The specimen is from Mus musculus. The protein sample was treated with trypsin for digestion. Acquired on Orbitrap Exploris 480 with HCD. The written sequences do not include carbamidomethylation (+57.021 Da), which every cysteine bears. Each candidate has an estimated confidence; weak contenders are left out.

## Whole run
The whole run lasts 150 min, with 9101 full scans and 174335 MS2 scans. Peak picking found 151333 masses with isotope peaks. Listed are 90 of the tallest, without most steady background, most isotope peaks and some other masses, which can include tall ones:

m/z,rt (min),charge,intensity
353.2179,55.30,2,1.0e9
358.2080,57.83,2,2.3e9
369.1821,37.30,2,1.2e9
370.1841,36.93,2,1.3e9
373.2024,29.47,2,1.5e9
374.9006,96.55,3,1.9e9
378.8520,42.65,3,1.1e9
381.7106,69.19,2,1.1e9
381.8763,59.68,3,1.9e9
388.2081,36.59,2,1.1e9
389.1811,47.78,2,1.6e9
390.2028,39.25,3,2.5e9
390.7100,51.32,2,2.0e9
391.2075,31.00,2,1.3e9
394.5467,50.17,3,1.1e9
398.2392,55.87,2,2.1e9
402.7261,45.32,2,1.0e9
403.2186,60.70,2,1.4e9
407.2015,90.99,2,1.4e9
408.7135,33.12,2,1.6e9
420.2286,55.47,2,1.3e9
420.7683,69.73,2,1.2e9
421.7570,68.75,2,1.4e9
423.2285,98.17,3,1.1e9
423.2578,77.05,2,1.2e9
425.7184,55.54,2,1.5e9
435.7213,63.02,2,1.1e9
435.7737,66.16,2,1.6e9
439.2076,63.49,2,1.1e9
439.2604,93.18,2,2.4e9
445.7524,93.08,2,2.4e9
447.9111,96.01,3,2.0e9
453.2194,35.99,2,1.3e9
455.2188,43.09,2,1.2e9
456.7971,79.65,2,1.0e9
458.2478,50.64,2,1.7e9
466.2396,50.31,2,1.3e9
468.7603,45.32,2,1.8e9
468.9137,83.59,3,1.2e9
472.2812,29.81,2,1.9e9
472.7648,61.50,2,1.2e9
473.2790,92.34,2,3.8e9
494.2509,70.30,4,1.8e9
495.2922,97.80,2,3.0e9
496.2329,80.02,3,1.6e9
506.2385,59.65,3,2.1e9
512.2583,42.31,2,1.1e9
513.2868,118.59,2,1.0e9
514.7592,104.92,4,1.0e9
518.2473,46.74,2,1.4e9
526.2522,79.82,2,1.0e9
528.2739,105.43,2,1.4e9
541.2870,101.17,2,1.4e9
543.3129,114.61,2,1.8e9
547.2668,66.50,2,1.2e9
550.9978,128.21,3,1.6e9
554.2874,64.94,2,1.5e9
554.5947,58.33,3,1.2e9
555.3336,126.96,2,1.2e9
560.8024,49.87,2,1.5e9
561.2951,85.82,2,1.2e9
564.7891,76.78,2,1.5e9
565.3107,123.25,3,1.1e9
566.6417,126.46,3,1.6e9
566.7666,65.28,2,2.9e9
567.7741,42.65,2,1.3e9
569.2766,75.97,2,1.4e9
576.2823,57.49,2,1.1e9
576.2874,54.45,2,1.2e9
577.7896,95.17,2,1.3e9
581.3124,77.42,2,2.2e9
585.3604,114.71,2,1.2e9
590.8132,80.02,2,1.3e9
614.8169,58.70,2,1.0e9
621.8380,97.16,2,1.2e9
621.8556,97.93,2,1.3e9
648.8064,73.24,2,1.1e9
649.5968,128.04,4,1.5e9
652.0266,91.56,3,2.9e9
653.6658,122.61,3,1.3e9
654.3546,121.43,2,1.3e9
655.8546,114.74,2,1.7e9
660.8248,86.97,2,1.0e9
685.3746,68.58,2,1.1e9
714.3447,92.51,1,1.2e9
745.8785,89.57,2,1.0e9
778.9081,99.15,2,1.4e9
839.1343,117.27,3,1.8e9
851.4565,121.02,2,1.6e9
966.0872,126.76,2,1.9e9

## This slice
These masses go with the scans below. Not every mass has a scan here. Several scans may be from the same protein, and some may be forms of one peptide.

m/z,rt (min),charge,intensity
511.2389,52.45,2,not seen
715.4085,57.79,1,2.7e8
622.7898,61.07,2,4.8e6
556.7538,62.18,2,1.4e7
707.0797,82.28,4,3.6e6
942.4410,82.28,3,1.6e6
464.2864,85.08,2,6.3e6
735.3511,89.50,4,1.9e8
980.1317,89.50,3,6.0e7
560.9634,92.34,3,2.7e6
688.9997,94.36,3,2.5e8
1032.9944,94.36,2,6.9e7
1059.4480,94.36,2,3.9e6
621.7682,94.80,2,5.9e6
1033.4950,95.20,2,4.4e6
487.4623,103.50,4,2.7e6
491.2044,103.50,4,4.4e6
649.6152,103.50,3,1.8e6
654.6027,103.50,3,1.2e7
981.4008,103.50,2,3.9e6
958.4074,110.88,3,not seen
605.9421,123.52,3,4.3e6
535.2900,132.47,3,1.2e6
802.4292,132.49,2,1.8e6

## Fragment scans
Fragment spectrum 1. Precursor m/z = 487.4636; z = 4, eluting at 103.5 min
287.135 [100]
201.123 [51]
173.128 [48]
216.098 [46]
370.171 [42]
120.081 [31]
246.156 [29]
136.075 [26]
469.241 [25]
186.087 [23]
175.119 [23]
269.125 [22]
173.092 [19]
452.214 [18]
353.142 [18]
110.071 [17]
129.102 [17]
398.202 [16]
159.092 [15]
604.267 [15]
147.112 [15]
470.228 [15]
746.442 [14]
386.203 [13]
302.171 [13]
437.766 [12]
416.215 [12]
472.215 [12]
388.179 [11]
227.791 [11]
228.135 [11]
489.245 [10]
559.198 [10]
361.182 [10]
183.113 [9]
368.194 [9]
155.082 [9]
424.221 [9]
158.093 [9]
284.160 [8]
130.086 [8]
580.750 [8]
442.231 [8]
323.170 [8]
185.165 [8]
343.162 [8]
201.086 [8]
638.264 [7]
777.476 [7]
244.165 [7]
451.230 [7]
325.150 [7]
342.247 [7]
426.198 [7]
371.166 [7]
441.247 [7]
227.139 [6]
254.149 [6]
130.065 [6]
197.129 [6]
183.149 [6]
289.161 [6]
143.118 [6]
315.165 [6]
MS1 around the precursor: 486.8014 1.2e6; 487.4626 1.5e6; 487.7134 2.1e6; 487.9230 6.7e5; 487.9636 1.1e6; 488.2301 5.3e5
Peptide: AEDGSVIDYELIDQDAR, carrying a potassium ion in place of a proton (+37.956 Da) at an undetermined site
Probability: 90%
Ions assigned: {"136.075": "Imm-Y", "158.093": "y1-NH3", "173.092": "a2", "175.119": "y1", "201.086": "b2", "246.156": "y2", "361.182": "y3", "472.215": "y4-NH3", "489.245": "y4", "580.750": "y9^2", "604.267": "y5", "638.264": "y10^2"}

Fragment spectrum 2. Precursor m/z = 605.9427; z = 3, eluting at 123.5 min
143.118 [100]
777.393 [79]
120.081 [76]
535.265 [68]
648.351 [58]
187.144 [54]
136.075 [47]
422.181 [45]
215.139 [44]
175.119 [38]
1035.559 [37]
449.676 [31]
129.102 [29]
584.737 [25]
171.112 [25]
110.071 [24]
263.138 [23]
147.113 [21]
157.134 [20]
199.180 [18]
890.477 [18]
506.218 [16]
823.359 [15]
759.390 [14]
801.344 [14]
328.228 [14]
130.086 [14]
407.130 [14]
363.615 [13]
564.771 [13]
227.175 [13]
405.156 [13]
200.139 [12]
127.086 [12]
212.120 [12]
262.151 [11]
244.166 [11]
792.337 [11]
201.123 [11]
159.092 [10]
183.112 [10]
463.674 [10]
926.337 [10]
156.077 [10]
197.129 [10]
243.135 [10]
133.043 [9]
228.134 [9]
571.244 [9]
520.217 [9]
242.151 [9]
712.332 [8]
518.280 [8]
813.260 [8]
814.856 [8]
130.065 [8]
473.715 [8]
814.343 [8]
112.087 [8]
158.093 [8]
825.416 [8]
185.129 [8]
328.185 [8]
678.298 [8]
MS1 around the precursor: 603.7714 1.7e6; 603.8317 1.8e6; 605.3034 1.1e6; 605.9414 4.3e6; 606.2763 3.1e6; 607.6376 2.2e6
Peptide: GLGTDEDSLIEIICSR with a potassium ion in place of a proton (+37.956 Da) (unlocalised)
Probability: 90%
Ions assigned: {"112.087": "Imm-R-NH3", "133.043": "Imm-C(cam)", "143.118": "a2", "158.093": "y1-NH3", "171.112": "b2", "175.119": "y1", "183.112": "int SL-H2O", "199.180": "int LI-CO", "200.139": "a3", "201.123": "int SL", "215.139": "int IE-CO", "227.175": "int LI", "228.134": "b3", "243.135": "int IE", "262.151": "y2", "405.156": "y3-NH3", "422.181": "y3", "535.265": "y4", "648.351": "y5", "678.298": "y11-NH3^2", "777.393": "y6", "813.260": "b8", "823.359": "y14^2", "890.477": "y7"}

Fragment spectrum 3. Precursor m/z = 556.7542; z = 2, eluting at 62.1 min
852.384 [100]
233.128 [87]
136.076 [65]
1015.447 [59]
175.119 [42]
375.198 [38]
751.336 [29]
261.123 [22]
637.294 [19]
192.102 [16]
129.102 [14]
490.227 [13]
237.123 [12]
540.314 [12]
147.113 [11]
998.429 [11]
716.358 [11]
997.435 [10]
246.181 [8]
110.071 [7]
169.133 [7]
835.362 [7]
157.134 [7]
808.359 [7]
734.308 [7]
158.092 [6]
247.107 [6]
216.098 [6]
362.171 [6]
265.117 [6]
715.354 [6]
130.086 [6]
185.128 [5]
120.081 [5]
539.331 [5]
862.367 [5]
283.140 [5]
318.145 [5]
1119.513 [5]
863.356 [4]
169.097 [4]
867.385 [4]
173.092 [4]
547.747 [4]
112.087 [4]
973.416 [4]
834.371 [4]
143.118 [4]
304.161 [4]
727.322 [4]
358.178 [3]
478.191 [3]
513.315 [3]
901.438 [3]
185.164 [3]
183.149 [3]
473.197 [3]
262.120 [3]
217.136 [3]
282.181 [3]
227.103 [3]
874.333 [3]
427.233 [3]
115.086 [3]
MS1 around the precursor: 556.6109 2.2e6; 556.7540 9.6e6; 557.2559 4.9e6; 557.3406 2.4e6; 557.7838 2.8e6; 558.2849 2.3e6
Peptide: PYTNFDAER
Probability: 99%
Ions assigned: {"112.087": "Imm-R-NH3", "120.081": "Imm-F", "136.076": "Imm-Y", "158.092": "y1-NH3", "175.119": "y1", "216.098": "int TN", "233.128": "a2", "237.123": "int YT-CO", "247.107": "int YT-H2O", "261.123": "b2", "262.120": "int NF", "265.117": "int YT", "304.161": "y2", "362.171": "b3", "375.198": "y3", "473.197": "y4-NH3", "478.191": "int TNFD", "490.227": "y4", "547.747": "parent-H2O^2", "637.294": "y5", "734.308": "y6-NH3", "751.336": "y6", "834.371": "y7-H2O", "835.362": "y7-NH3", "852.384": "y7", "997.435": "y8-H2O", "998.429": "y8-NH3", "1015.447": "y8"}

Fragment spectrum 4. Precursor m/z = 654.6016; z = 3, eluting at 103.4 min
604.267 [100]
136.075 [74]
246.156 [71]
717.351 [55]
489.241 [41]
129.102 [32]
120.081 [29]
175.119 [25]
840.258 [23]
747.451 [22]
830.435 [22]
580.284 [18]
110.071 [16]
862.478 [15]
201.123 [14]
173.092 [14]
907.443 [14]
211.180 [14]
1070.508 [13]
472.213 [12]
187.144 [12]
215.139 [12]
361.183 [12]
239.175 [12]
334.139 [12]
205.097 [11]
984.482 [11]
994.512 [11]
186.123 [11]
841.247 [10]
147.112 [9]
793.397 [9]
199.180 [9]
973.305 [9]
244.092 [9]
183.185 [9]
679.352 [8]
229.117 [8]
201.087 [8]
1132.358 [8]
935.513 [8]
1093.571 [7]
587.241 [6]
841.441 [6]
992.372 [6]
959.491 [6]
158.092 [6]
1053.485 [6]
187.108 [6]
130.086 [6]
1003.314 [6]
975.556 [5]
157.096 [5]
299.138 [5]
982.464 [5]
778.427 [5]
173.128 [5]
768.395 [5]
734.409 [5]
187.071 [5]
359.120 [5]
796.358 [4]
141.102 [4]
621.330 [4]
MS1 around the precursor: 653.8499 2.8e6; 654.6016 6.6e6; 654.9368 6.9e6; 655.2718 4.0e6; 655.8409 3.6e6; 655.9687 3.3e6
Against scan 1, the neutral mass is about 14.96 Da heavier. Shared peaks include scan 1's b2, y1, y2, y3, y4 and y5.
Peptide: AEDGSVIDYELIDQDAR with an iron(III) ion in place of three protons (+52.911 Da); the site is not settled
Probability: 90%
Ions assigned: {"136.075": "Imm-Y", "158.092": "y1-NH3", "173.092": "a2", "175.119": "y1", "187.071": "int DA", "187.108": "int SV", "201.087": "b2", "201.123": "int ID-CO", "229.117": "int ID", "244.092": "int DQ", "246.156": "y2", "359.120": "int DQD", "361.183": "y3", "472.213": "y4-NH3", "489.241": "y4", "587.241": "y5-NH3", "604.267": "y5", "717.351": "y6", "830.435": "y7", "840.258": "b8", "1003.314": "b9", "1132.358": "b10"}

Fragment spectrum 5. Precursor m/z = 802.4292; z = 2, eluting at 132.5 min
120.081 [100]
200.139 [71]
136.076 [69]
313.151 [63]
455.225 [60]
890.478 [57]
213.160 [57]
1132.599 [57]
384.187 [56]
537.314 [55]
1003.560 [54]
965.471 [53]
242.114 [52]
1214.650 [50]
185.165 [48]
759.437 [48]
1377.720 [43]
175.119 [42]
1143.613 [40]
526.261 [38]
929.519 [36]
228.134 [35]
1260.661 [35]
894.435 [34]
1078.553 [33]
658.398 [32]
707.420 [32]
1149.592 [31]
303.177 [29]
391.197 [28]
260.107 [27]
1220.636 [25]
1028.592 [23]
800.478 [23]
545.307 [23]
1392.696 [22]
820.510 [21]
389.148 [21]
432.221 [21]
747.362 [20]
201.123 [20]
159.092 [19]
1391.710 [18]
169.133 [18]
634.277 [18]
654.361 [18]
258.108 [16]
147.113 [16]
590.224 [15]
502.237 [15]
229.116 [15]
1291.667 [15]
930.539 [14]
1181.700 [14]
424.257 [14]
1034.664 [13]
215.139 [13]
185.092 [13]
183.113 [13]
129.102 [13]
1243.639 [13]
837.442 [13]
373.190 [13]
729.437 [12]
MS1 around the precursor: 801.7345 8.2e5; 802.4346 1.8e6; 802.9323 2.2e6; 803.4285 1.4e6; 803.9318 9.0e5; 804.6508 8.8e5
Peptide: VLMQELMTLIEQR
Probability: 99%
Ions assigned: {"175.119": "y1", "185.165": "a2", "213.160": "b2", "303.177": "y2", "373.190": "int LMQ", "389.148": "int MQE", "432.221": "y3", "545.307": "y4", "759.437": "y6", "890.478": "y7", "1003.560": "y8", "1132.599": "y9", "1243.639": "y10-NH3", "1260.661": "y10", "1391.710": "y11"}

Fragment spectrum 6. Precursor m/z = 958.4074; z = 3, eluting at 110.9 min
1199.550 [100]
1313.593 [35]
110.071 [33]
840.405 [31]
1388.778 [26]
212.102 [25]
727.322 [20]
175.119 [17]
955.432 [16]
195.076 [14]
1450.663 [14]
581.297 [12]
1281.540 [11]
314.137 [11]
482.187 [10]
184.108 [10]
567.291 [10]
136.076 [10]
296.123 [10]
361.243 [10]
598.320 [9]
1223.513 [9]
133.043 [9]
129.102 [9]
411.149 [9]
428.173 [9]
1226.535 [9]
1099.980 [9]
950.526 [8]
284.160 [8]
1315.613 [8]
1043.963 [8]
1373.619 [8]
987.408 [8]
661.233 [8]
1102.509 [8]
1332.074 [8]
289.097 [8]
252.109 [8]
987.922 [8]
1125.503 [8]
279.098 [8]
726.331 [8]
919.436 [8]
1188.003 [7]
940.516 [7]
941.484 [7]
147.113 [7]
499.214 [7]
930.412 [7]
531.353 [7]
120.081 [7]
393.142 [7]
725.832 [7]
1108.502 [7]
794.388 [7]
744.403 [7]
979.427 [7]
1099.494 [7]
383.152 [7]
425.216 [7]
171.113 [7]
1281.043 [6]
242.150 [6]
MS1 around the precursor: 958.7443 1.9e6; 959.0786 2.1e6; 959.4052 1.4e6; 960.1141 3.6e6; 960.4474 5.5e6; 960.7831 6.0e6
Peptide: NPTDACQLNYDMHNPFDICAASYR
Probability: 99%
Ions assigned: {"110.071": "Imm-H", "120.081": "Imm-F", "133.043": "Imm-C(cam)", "136.076": "Imm-Y", "175.119": "y1", "184.108": "a2", "195.076": "b2-NH3", "212.102": "b2", "242.150": "int QL", "252.109": "int HN", "279.098": "int YD", "289.097": "int CQ", "296.123": "b3-NH3", "314.137": "int PTD", "383.152": "int MHN", "393.142": "int NYD", "411.149": "b4-NH3", "425.216": "y3", "428.173": "b4", "482.187": "b5-NH3", "499.214": "b5", "567.291": "y5", "725.832": "y12^2", "726.331": "y12^2 13C", "727.322": "y6", "840.405": "y7", "930.412": "y15^2", "955.432": "y8", "987.408": "y16^2", "1043.963": "y17^2", "1099.494": "y18-NH3^2", "1102.509": "y9", "1188.003": "y19^2", "1199.550": "y10", "1223.513": "y20^2", "1281.043": "y21^2", "1281.540": "y21^2 13C", "1313.593": "y11", "1450.663": "y12"}

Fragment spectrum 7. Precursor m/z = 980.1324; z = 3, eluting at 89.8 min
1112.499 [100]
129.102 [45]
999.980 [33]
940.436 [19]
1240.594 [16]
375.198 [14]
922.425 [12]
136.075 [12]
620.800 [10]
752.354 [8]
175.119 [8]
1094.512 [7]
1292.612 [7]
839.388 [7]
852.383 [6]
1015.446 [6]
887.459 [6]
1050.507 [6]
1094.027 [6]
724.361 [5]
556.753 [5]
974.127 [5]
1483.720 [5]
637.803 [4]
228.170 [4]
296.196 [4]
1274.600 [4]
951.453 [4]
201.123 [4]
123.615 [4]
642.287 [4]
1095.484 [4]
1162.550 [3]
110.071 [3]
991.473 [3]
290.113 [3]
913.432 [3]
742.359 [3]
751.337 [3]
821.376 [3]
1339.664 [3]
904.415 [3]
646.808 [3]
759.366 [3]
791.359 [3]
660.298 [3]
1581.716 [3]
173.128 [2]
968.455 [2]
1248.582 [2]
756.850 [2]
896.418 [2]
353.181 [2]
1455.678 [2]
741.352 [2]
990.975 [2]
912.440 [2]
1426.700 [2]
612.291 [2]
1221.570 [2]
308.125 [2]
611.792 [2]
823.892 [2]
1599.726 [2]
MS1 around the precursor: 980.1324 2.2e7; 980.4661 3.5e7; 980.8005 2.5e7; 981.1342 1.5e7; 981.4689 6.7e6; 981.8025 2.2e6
Against scan 3, this peptide measures about 1825.88 Da heavier. Shared peaks include scan 3's y1, y3, y6, y7 and y8.
Peptide: LSLEGDHSTPPSAYGSVKPYTNFDAER
Probability: 99%
Ions assigned: {"110.071": "Imm-H", "136.075": "Imm-Y", "173.128": "a2", "175.119": "y1", "201.123": "b2", "228.170": "int VK", "290.113": "int YGS-H2O", "296.196": "b3-H2O", "308.125": "int YGS", "353.181": "int PPSA", "375.198": "y3", "556.753": "y9^2", "611.792": "y10-H2O^2", "612.291": "y10-NH3^2", "620.800": "y10^2", "637.803": "b13-H2O^2", "646.808": "b13^2", "724.361": "a7", "742.359": "y13^2", "751.337": "y6", "752.354": "b7", "756.850": "b15^2", "791.359": "b16-H2O^2", "821.376": "b8-H2O", "823.892": "y14^2", "839.388": "b8", "852.383": "y7", "912.440": "a9", "913.432": "y25^3", "922.425": "b9-H2O", "940.436": "b9", "951.453": "y17^2", "974.127": "parent-H2O^3", "990.975": "y18-H2O^2", "991.473": "y18-NH3^2", "999.980": "y18^2", "1015.446": "y8", "1050.507": "y19^2", "1094.027": "y20^2", "1112.499": "y9", "1162.550": "y21^2", "1221.570": "b12", "1240.594": "y10", "1248.582": "y23^2", "1274.600": "b13-H2O", "1292.612": "b13", "1339.664": "y11", "1426.700": "y12", "1455.678": "b14", "1483.720": "y13", "1581.716": "b16-H2O", "1599.726": "b16"}

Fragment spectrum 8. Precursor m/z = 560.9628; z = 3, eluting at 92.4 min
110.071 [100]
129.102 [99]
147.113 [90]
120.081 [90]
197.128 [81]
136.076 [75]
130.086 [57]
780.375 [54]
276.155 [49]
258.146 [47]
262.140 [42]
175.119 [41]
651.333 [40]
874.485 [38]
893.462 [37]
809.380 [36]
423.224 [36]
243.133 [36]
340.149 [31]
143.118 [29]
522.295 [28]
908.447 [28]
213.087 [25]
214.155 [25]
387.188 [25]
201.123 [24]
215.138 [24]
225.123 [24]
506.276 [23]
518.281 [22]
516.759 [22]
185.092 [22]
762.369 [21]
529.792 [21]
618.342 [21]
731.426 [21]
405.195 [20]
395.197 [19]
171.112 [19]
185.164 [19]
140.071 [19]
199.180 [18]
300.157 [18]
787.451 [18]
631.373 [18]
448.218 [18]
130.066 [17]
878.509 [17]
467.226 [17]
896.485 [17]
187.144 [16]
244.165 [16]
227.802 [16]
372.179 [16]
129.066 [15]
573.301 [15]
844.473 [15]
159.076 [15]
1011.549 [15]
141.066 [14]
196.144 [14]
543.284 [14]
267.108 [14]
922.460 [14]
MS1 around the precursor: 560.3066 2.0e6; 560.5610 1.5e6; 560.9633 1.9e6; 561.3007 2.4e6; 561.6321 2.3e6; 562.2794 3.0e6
Peptide: QLDALEHSGVLLEEK
Probability: 99%
Ions assigned: {"110.071": "Imm-H", "129.102": "y1-H2O", "130.066": "y2-NH3^2", "130.086": "y1-NH3", "147.113": "y1", "214.155": "a2", "225.123": "b2-NH3", "258.146": "y2-H2O", "276.155": "y2", "300.157": "int LDA", "340.149": "b3-NH3", "387.188": "y3-H2O", "395.197": "b7-H2O^2", "405.195": "y3", "467.226": "b9-H2O^2", "506.276": "y9^2", "516.759": "b10-H2O^2", "518.281": "y4", "573.301": "b11-H2O^2", "787.451": "y7", "874.485": "y8", "1011.549": "y9"}

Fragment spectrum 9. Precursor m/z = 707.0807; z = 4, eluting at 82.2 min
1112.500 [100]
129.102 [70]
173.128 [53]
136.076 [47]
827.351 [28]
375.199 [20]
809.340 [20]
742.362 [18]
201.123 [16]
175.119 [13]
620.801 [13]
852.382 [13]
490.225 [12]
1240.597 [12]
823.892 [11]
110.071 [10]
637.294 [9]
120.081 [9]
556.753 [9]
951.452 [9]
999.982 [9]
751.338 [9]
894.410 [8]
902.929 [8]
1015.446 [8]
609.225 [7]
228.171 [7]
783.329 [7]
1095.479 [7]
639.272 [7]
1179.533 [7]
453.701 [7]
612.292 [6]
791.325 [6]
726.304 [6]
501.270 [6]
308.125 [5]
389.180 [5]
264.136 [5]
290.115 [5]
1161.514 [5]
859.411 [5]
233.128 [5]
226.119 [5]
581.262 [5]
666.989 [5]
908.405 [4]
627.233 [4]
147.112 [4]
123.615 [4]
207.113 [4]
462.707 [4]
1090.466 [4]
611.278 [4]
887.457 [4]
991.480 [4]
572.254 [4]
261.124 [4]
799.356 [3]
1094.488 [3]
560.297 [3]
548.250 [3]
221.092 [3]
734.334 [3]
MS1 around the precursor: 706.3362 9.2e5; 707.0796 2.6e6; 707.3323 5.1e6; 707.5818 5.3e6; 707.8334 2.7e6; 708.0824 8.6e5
Against scan 7, the neutral mass is about 113.08 Da lighter. The peaks in common include scan 7's y9, y9^2, y10, y10^2, y13^2, y14^2, y17^2 and y18^2. Moved by the same mass: that scan's b7 to 639.272 (b6 here), b8 to 726.304 (b7 here), b9 to 827.351 (b8 here), b13 to 1179.533 (b12 here).
Peptide: SLEGDHSTPPSAYGSVKPYTNFDAER
Probability: 99%
Ions assigned: {"110.071": "Imm-H", "120.081": "Imm-F", "136.076": "Imm-Y", "173.128": "a2", "175.119": "y1", "201.123": "b2", "221.092": "int YG", "228.171": "int VK", "233.128": "int PY-CO", "261.124": "int PY", "290.115": "int YGS-H2O", "308.125": "int YGS", "375.199": "y3", "453.701": "b9-H2O^2", "462.707": "b9^2", "490.225": "y4", "556.753": "y9^2", "581.262": "b12-H2O^2", "611.278": "a6", "612.292": "y10-NH3^2", "620.801": "y10^2", "637.294": "y5", "639.272": "b6", "666.989": "y18^3", "726.304": "b7", "742.362": "y13^2", "751.338": "y6", "799.356": "a8", "809.340": "b8-H2O", "823.892": "y14^2", "827.351": "b8", "852.382": "y7", "859.411": "y15^2", "894.410": "y16-NH3^2", "902.929": "y16^2", "951.452": "y17^2", "999.982": "y18^2", "1015.446": "y8", "1094.488": "y9-H2O", "1095.479": "y9-NH3", "1112.500": "y9", "1161.514": "b12-H2O", "1179.533": "b12", "1240.597": "y10"}

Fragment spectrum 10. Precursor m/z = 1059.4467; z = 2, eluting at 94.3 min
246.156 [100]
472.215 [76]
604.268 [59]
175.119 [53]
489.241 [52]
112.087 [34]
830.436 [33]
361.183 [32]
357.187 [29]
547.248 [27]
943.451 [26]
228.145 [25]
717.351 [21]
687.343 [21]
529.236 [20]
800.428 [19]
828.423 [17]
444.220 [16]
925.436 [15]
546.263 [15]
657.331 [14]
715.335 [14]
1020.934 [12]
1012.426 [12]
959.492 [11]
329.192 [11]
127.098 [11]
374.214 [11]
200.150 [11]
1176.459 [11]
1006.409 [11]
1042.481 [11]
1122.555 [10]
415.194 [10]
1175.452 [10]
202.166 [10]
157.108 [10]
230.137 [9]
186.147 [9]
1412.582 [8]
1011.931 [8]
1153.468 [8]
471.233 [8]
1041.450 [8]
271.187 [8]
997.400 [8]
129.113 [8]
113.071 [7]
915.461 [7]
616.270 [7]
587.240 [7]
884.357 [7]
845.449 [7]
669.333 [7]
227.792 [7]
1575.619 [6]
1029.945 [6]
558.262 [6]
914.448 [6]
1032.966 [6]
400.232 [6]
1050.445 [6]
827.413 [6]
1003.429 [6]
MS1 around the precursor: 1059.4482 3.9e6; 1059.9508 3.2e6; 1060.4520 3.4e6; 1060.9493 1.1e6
Peptide: unknown

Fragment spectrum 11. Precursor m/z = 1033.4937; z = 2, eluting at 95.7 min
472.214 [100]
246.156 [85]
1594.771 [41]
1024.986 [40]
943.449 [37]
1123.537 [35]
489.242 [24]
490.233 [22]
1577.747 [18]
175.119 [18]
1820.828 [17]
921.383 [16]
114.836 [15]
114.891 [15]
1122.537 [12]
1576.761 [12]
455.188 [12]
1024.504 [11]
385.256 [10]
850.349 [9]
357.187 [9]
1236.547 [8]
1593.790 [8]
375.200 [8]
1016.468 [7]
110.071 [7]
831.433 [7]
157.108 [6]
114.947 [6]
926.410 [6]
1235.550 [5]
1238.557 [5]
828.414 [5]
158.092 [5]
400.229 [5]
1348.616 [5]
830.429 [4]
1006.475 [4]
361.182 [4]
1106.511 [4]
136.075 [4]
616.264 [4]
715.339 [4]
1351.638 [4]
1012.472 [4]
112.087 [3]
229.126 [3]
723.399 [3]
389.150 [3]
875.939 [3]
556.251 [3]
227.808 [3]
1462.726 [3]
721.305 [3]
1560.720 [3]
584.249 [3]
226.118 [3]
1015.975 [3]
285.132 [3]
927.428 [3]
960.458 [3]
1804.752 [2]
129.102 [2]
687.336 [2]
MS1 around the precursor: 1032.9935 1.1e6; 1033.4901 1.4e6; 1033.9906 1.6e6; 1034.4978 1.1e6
Peptide: RAEDGSVIDYELIDQ[Deamidated]DAR
Probability: 35%
Ions assigned: {"112.087": "Imm-R-NH3", "136.075": "Imm-Y", "157.108": "y1-H2O", "158.092": "y1-NH3", "175.119": "y1", "229.126": "y2-NH3", "246.156": "y2", "357.187": "b3", "361.182": "y3", "455.188": "b4-NH3", "472.214": "b4", "490.233": "y4", "616.264": "b6", "715.339": "b7", "828.414": "b8", "831.433": "y7", "926.410": "b9-NH3", "943.449": "b9", "960.458": "y8", "1024.986": "parent-NH3^2", "1106.511": "b10", "1123.537": "y9", "1235.550": "b11", "1238.557": "y10", "1348.616": "b12", "1351.638": "y11", "1576.761": "b14", "1577.747": "y14-NH3", "1594.771": "y14", "1820.828": "b16"}

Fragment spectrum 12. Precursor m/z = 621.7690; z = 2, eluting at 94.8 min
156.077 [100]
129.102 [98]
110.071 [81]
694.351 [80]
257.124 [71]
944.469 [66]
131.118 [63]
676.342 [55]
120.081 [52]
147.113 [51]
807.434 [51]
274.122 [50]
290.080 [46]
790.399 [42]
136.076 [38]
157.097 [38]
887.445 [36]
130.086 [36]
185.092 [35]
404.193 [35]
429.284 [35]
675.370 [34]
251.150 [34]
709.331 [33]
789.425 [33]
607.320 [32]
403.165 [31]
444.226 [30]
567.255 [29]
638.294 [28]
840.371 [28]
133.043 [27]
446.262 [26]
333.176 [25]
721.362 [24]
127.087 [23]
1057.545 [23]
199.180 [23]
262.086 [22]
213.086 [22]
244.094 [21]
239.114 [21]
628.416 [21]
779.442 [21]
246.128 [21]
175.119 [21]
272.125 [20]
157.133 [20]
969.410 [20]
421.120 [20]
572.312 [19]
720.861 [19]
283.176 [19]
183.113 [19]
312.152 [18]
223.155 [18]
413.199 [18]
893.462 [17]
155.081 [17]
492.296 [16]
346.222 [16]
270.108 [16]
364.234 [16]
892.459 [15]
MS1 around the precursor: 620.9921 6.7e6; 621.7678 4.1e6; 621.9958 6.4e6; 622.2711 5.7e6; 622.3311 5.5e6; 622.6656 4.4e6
Peptide: ICEMAAYFTH
Probability: 99%
Ions assigned: {"110.071": "Imm-H", "120.081": "Imm-F", "133.043": "Imm-C(cam)", "136.076": "Imm-Y", "156.077": "y1", "239.114": "y2-H2O", "246.128": "a2", "257.124": "y2", "274.122": "b2", "403.165": "b3", "404.193": "y3", "421.120": "int CEM", "567.255": "y4", "638.294": "y5", "709.331": "y6", "840.371": "y7", "969.410": "y8"}

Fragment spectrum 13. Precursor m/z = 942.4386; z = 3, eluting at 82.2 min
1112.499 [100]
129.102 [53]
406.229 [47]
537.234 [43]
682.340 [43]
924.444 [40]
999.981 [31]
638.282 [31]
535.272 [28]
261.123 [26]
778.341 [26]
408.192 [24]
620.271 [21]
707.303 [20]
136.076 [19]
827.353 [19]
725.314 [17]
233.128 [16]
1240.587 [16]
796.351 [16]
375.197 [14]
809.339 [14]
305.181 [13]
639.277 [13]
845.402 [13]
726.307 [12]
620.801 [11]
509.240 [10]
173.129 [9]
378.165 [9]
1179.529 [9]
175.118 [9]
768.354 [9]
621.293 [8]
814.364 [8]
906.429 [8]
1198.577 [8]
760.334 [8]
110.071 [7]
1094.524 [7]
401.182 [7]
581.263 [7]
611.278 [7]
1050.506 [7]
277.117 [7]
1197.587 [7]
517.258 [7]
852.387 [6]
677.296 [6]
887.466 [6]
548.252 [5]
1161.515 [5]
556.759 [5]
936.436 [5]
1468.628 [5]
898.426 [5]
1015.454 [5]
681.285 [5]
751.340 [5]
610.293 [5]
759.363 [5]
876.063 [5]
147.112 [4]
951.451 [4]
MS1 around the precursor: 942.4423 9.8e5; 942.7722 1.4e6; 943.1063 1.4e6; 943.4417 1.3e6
The same neutral mass as scan 9, at another charge and at about the same time. Recurring here: scan 9's y7, y8, y9, y9^2, y10, y10^2, y17^2 and y18^2.
Peptide: SLEGDHSTPPSAYGSVKPYTNFDAER
Probability: 90%
Ions assigned: {"110.071": "Imm-H", "136.076": "Imm-Y", "173.129": "a2", "175.118": "y1", "375.197": "y3", "556.759": "y9^2", "581.263": "b12-H2O^2", "611.278": "a6", "620.271": "y5-NH3", "620.801": "y10^2", "639.277": "b6", "726.307": "b7", "751.340": "y6", "809.339": "b8-H2O", "827.353": "b8", "852.387": "y7", "936.436": "parent-H2O^3", "951.451": "y17^2", "999.981": "y18^2", "1015.454": "y8", "1050.506": "y19^2", "1112.499": "y9", "1161.515": "b12-H2O", "1179.529": "b12", "1240.587": "y10", "1468.628": "b15-H2O"}

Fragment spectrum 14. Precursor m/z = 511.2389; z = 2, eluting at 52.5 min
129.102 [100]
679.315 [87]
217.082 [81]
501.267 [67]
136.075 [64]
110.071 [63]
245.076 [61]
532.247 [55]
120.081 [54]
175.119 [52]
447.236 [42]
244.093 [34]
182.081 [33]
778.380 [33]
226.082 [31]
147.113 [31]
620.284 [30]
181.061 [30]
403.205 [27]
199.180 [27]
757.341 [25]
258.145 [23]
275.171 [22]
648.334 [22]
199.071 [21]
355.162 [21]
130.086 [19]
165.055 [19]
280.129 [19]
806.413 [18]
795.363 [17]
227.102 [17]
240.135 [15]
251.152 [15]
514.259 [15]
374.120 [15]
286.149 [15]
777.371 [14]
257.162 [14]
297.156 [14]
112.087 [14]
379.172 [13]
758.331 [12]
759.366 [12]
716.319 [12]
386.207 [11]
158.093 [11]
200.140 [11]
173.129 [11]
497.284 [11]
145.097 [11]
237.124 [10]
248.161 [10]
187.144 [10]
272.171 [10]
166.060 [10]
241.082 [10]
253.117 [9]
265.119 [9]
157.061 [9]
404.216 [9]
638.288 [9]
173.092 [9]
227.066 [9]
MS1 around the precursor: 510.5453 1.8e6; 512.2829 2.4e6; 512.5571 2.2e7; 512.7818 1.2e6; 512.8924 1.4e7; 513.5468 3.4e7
Peptide: ENVFENNR
Probability: 99%
Ions assigned: {"112.087": "Imm-R-NH3", "120.081": "Imm-F", "158.093": "y1-NH3", "175.119": "y1", "226.082": "b2-H2O", "227.066": "b2-NH3", "244.093": "b2", "403.205": "y3", "532.247": "y4", "679.315": "y5", "778.380": "y6"}
Probably co-isolated: DEEFPEQK/2 at m/z 511.22, with y1 147.113, b2 245.076, y2 275.171, b3 374.120, y3 404.216, y4 501.267, y5 648.334, y6 777.371

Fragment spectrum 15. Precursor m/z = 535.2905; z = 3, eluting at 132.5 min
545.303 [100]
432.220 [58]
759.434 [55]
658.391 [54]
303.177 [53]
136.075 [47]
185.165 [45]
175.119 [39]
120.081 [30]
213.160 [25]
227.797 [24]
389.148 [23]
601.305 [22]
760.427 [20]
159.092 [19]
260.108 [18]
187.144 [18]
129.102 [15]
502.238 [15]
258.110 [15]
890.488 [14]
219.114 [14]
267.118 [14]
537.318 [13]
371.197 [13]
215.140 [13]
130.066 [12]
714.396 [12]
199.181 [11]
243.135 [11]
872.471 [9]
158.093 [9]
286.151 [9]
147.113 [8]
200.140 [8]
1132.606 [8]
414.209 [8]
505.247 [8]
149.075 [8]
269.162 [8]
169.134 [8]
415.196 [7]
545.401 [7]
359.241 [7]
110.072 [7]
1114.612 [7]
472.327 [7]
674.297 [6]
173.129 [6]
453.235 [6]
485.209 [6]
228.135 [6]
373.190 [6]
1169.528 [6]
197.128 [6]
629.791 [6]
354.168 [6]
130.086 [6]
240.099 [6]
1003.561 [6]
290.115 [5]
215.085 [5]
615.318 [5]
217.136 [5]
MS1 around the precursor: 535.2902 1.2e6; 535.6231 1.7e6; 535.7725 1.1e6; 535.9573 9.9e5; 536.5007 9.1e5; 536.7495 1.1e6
The same neutral mass as scan 5, at another charge and at about the same time. Recurring here: that scan's y1, y2, y3, y4, y6, y7, y8 and y9.
Peptide: VLMQELMTLIEQR
Probability: 99%
Ions assigned: {"158.093": "y1-NH3", "175.119": "y1", "185.165": "a2", "187.144": "int TL-CO", "197.128": "int TL-H2O", "213.160": "b2", "215.140": "int TL", "240.099": "int QE-H2O", "243.135": "int EL", "258.110": "int QE", "260.108": "int MQ", "286.151": "y2-NH3", "303.177": "y2", "373.190": "int LMQ", "389.148": "int MQE", "414.209": "y3-H2O", "415.196": "y3-NH3", "432.220": "y3", "545.303": "y4", "601.305": "b5", "658.391": "y5", "714.396": "b6", "759.434": "y6", "872.471": "y7-H2O", "890.488": "y7", "1003.561": "y8", "1114.612": "y9-H2O", "1132.606": "y9"}

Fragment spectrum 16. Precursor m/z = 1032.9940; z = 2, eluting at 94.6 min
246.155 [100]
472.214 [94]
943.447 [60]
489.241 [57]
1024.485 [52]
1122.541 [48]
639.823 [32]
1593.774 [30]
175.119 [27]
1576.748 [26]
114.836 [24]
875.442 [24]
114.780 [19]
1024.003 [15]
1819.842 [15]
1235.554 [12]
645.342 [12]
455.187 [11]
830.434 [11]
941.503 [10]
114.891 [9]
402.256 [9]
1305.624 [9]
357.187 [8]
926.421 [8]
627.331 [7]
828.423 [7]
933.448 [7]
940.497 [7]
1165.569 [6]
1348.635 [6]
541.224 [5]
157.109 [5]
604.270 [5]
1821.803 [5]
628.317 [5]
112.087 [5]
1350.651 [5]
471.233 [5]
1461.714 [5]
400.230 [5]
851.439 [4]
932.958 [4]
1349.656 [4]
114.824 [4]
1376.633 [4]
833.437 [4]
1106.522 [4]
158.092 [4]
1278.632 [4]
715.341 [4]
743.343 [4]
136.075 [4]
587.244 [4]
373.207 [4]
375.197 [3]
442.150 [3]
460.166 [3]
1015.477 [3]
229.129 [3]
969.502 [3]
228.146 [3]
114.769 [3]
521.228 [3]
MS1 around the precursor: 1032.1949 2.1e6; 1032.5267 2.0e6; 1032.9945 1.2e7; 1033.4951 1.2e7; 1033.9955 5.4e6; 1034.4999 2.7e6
Compared with scan 4, this peptide measures about 103.19 Da heavier. Shared peaks include scan 4's y1, y2, y4, y5 and y7. Shifted by that mass: scan 4's b8 to 943.447 (b9 here), b10 to 1235.554 (b11 here).
Peptide: RAEDGSVIDYELIDQDAR
Probability: 99%
Ions assigned: {"112.087": "Imm-R-NH3", "136.075": "Imm-Y", "157.109": "y1-H2O", "158.092": "y1-NH3", "175.119": "y1", "228.146": "b2", "229.129": "y2-NH3", "246.155": "y2", "357.187": "b3", "455.187": "b4-NH3", "471.233": "y4-H2O", "472.214": "b4", "489.241": "y4", "521.228": "int IDYE", "587.244": "y5-NH3", "604.270": "y5", "715.341": "b7", "828.423": "b8", "830.434": "y7", "926.421": "b9-NH3", "943.447": "b9", "1024.485": "parent-NH3^2", "1122.541": "y9", "1235.554": "b11", "1348.635": "b12", "1350.651": "y11", "1461.714": "b13", "1576.748": "b14", "1593.774": "y14", "1819.842": "b16"}

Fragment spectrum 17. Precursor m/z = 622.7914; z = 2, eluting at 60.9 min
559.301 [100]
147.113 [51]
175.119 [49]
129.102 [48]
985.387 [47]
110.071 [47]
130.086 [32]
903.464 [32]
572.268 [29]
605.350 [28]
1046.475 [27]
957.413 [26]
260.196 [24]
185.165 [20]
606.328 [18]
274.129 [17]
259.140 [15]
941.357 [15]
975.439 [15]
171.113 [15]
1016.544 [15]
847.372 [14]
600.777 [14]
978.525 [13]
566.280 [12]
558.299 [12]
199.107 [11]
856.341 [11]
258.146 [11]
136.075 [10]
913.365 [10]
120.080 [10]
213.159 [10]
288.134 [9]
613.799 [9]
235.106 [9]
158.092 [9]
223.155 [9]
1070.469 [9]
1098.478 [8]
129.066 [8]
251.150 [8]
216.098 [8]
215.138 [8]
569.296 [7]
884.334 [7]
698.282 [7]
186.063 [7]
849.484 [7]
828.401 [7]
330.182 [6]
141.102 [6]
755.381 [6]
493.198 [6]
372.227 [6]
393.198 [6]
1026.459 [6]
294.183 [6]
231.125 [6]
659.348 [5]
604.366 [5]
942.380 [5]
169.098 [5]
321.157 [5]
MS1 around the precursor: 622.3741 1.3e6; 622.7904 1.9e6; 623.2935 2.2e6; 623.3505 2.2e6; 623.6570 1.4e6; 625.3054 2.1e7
Peptide: TPAQYDASELK + a sodium ion in place of a proton (+21.982 Da) (site open)
Probability: 90%
Ions assigned: {"129.102": "y1-H2O", "130.086": "y1-NH3", "136.075": "Imm-Y", "147.113": "y1", "171.113": "a2", "199.107": "b2", "260.196": "y2", "572.268": "y10^2", "698.282": "b6", "847.372": "y7", "856.341": "b8", "975.439": "y8", "985.387": "b9", "1046.475": "y9", "1070.469": "a10", "1098.478": "b10"}

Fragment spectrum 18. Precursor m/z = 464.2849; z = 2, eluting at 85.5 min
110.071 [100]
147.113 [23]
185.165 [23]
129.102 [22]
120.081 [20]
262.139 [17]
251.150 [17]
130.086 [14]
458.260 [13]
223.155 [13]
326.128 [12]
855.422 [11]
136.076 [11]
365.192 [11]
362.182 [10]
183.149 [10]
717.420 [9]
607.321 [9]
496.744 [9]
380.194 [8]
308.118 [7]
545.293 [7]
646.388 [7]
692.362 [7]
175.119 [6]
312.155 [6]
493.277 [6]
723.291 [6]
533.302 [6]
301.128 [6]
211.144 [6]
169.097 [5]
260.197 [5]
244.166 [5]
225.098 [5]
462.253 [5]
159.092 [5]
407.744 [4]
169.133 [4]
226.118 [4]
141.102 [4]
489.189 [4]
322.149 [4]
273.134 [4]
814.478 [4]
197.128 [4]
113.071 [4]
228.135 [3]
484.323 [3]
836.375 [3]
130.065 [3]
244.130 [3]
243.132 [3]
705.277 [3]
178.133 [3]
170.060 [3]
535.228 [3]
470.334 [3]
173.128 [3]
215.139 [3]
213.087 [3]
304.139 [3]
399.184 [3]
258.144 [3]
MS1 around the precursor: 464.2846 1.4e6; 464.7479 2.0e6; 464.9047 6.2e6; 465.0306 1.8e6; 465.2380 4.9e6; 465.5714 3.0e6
Peptide: IPALASLSR
Probability: 90%
Ions assigned: {"175.119": "y1", "183.149": "a2", "211.144": "b2", "407.744": "y8^2", "533.302": "y5", "646.388": "y6", "717.420": "y7", "814.478": "y8"}

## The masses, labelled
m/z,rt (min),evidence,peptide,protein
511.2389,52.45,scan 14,ENVFENNR,Micall1
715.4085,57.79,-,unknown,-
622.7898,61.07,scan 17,"TPAQYDASELK and a sodium ion in place of a proton (+21.982 Da), position not fixed by the fragments",Anxa2
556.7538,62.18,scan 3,PYTNFDAER,Anxa2
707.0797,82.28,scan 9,SLEGDHSTPPSAYGSVKPYTNFDAER,Anxa2
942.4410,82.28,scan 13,SLEGDHSTPPSAYGSVKPYTNFDAER,Anxa2
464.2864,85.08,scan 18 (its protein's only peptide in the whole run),IPALASLSR,Znhit2 (rests on one peptide)
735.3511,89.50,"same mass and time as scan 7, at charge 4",LSLEGDHSTPPSAYGSVKPYTNFDAER,Anxa2
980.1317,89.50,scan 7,LSLEGDHSTPPSAYGSVKPYTNFDAER,Anxa2
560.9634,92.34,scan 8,QLDALEHSGVLLEEK,Micall1
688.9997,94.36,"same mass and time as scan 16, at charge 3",RAEDGSVIDYELIDQDAR,Anxa2
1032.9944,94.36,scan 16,RAEDGSVIDYELIDQDAR,Anxa2
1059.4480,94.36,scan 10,unknown,-
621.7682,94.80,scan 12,ICEMAAYFTH,Copa
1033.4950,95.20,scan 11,RAEDGSVIDYELIDQ[Deamidated]DAR (only a guess),"Anxa2, if the peptide is right"
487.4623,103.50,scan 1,AEDGSVIDYELIDQDAR with a potassium ion in place of a proton (+37.956 Da); the site is not settled,Anxa2
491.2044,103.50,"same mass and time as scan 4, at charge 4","AEDGSVIDYELIDQDAR and an iron(III) ion in place of three protons (+52.911 Da), position not fixed by the fragments",Anxa2
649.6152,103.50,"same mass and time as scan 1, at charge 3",AEDGSVIDYELIDQDAR + a potassium ion in place of a proton (+37.956 Da) (site open),Anxa2
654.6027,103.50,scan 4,AEDGSVIDYELIDQDAR + an iron(III) ion in place of three protons (+52.911 Da) (site open),Anxa2
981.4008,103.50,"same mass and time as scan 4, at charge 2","AEDGSVIDYELIDQDAR and an iron(III) ion in place of three protons (+52.911 Da), position not fixed by the fragments",Anxa2
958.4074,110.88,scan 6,NPTDACQLNYDMHNPFDICAASYR,Copa
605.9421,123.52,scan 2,GLGTDEDSLIEIICSR with a potassium ion in place of a proton (+37.956 Da) (unlocalised),Anxa2
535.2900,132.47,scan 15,VLMQELMTLIEQR,Micall1
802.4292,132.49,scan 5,VLMQELMTLIEQR,Micall1

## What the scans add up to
- Scans 1, 2, 3, 4, 7, 9, 13, 16 and 17: 7 peptides of Annexin A2 (Anxa2, P07356). These scans cover residues 11-37, 105-115, 120-135 and 179-196 of its 339 residues. Scan 11 may belong here too.
- Scans 5, 8, 14 and 15: 3 peptides of MICAL-like protein 1 (Micall1, Q8BGT6). These scans cover residues 57-64, 701-715 and 790-802 of its 870 residues.
- Scans 6 and 12: 2 peptides of Coatomer subunit alpha (Copa, Q8CIE6). These scans cover residues 1084-1093 and 1151-1174 of its 1224 residues.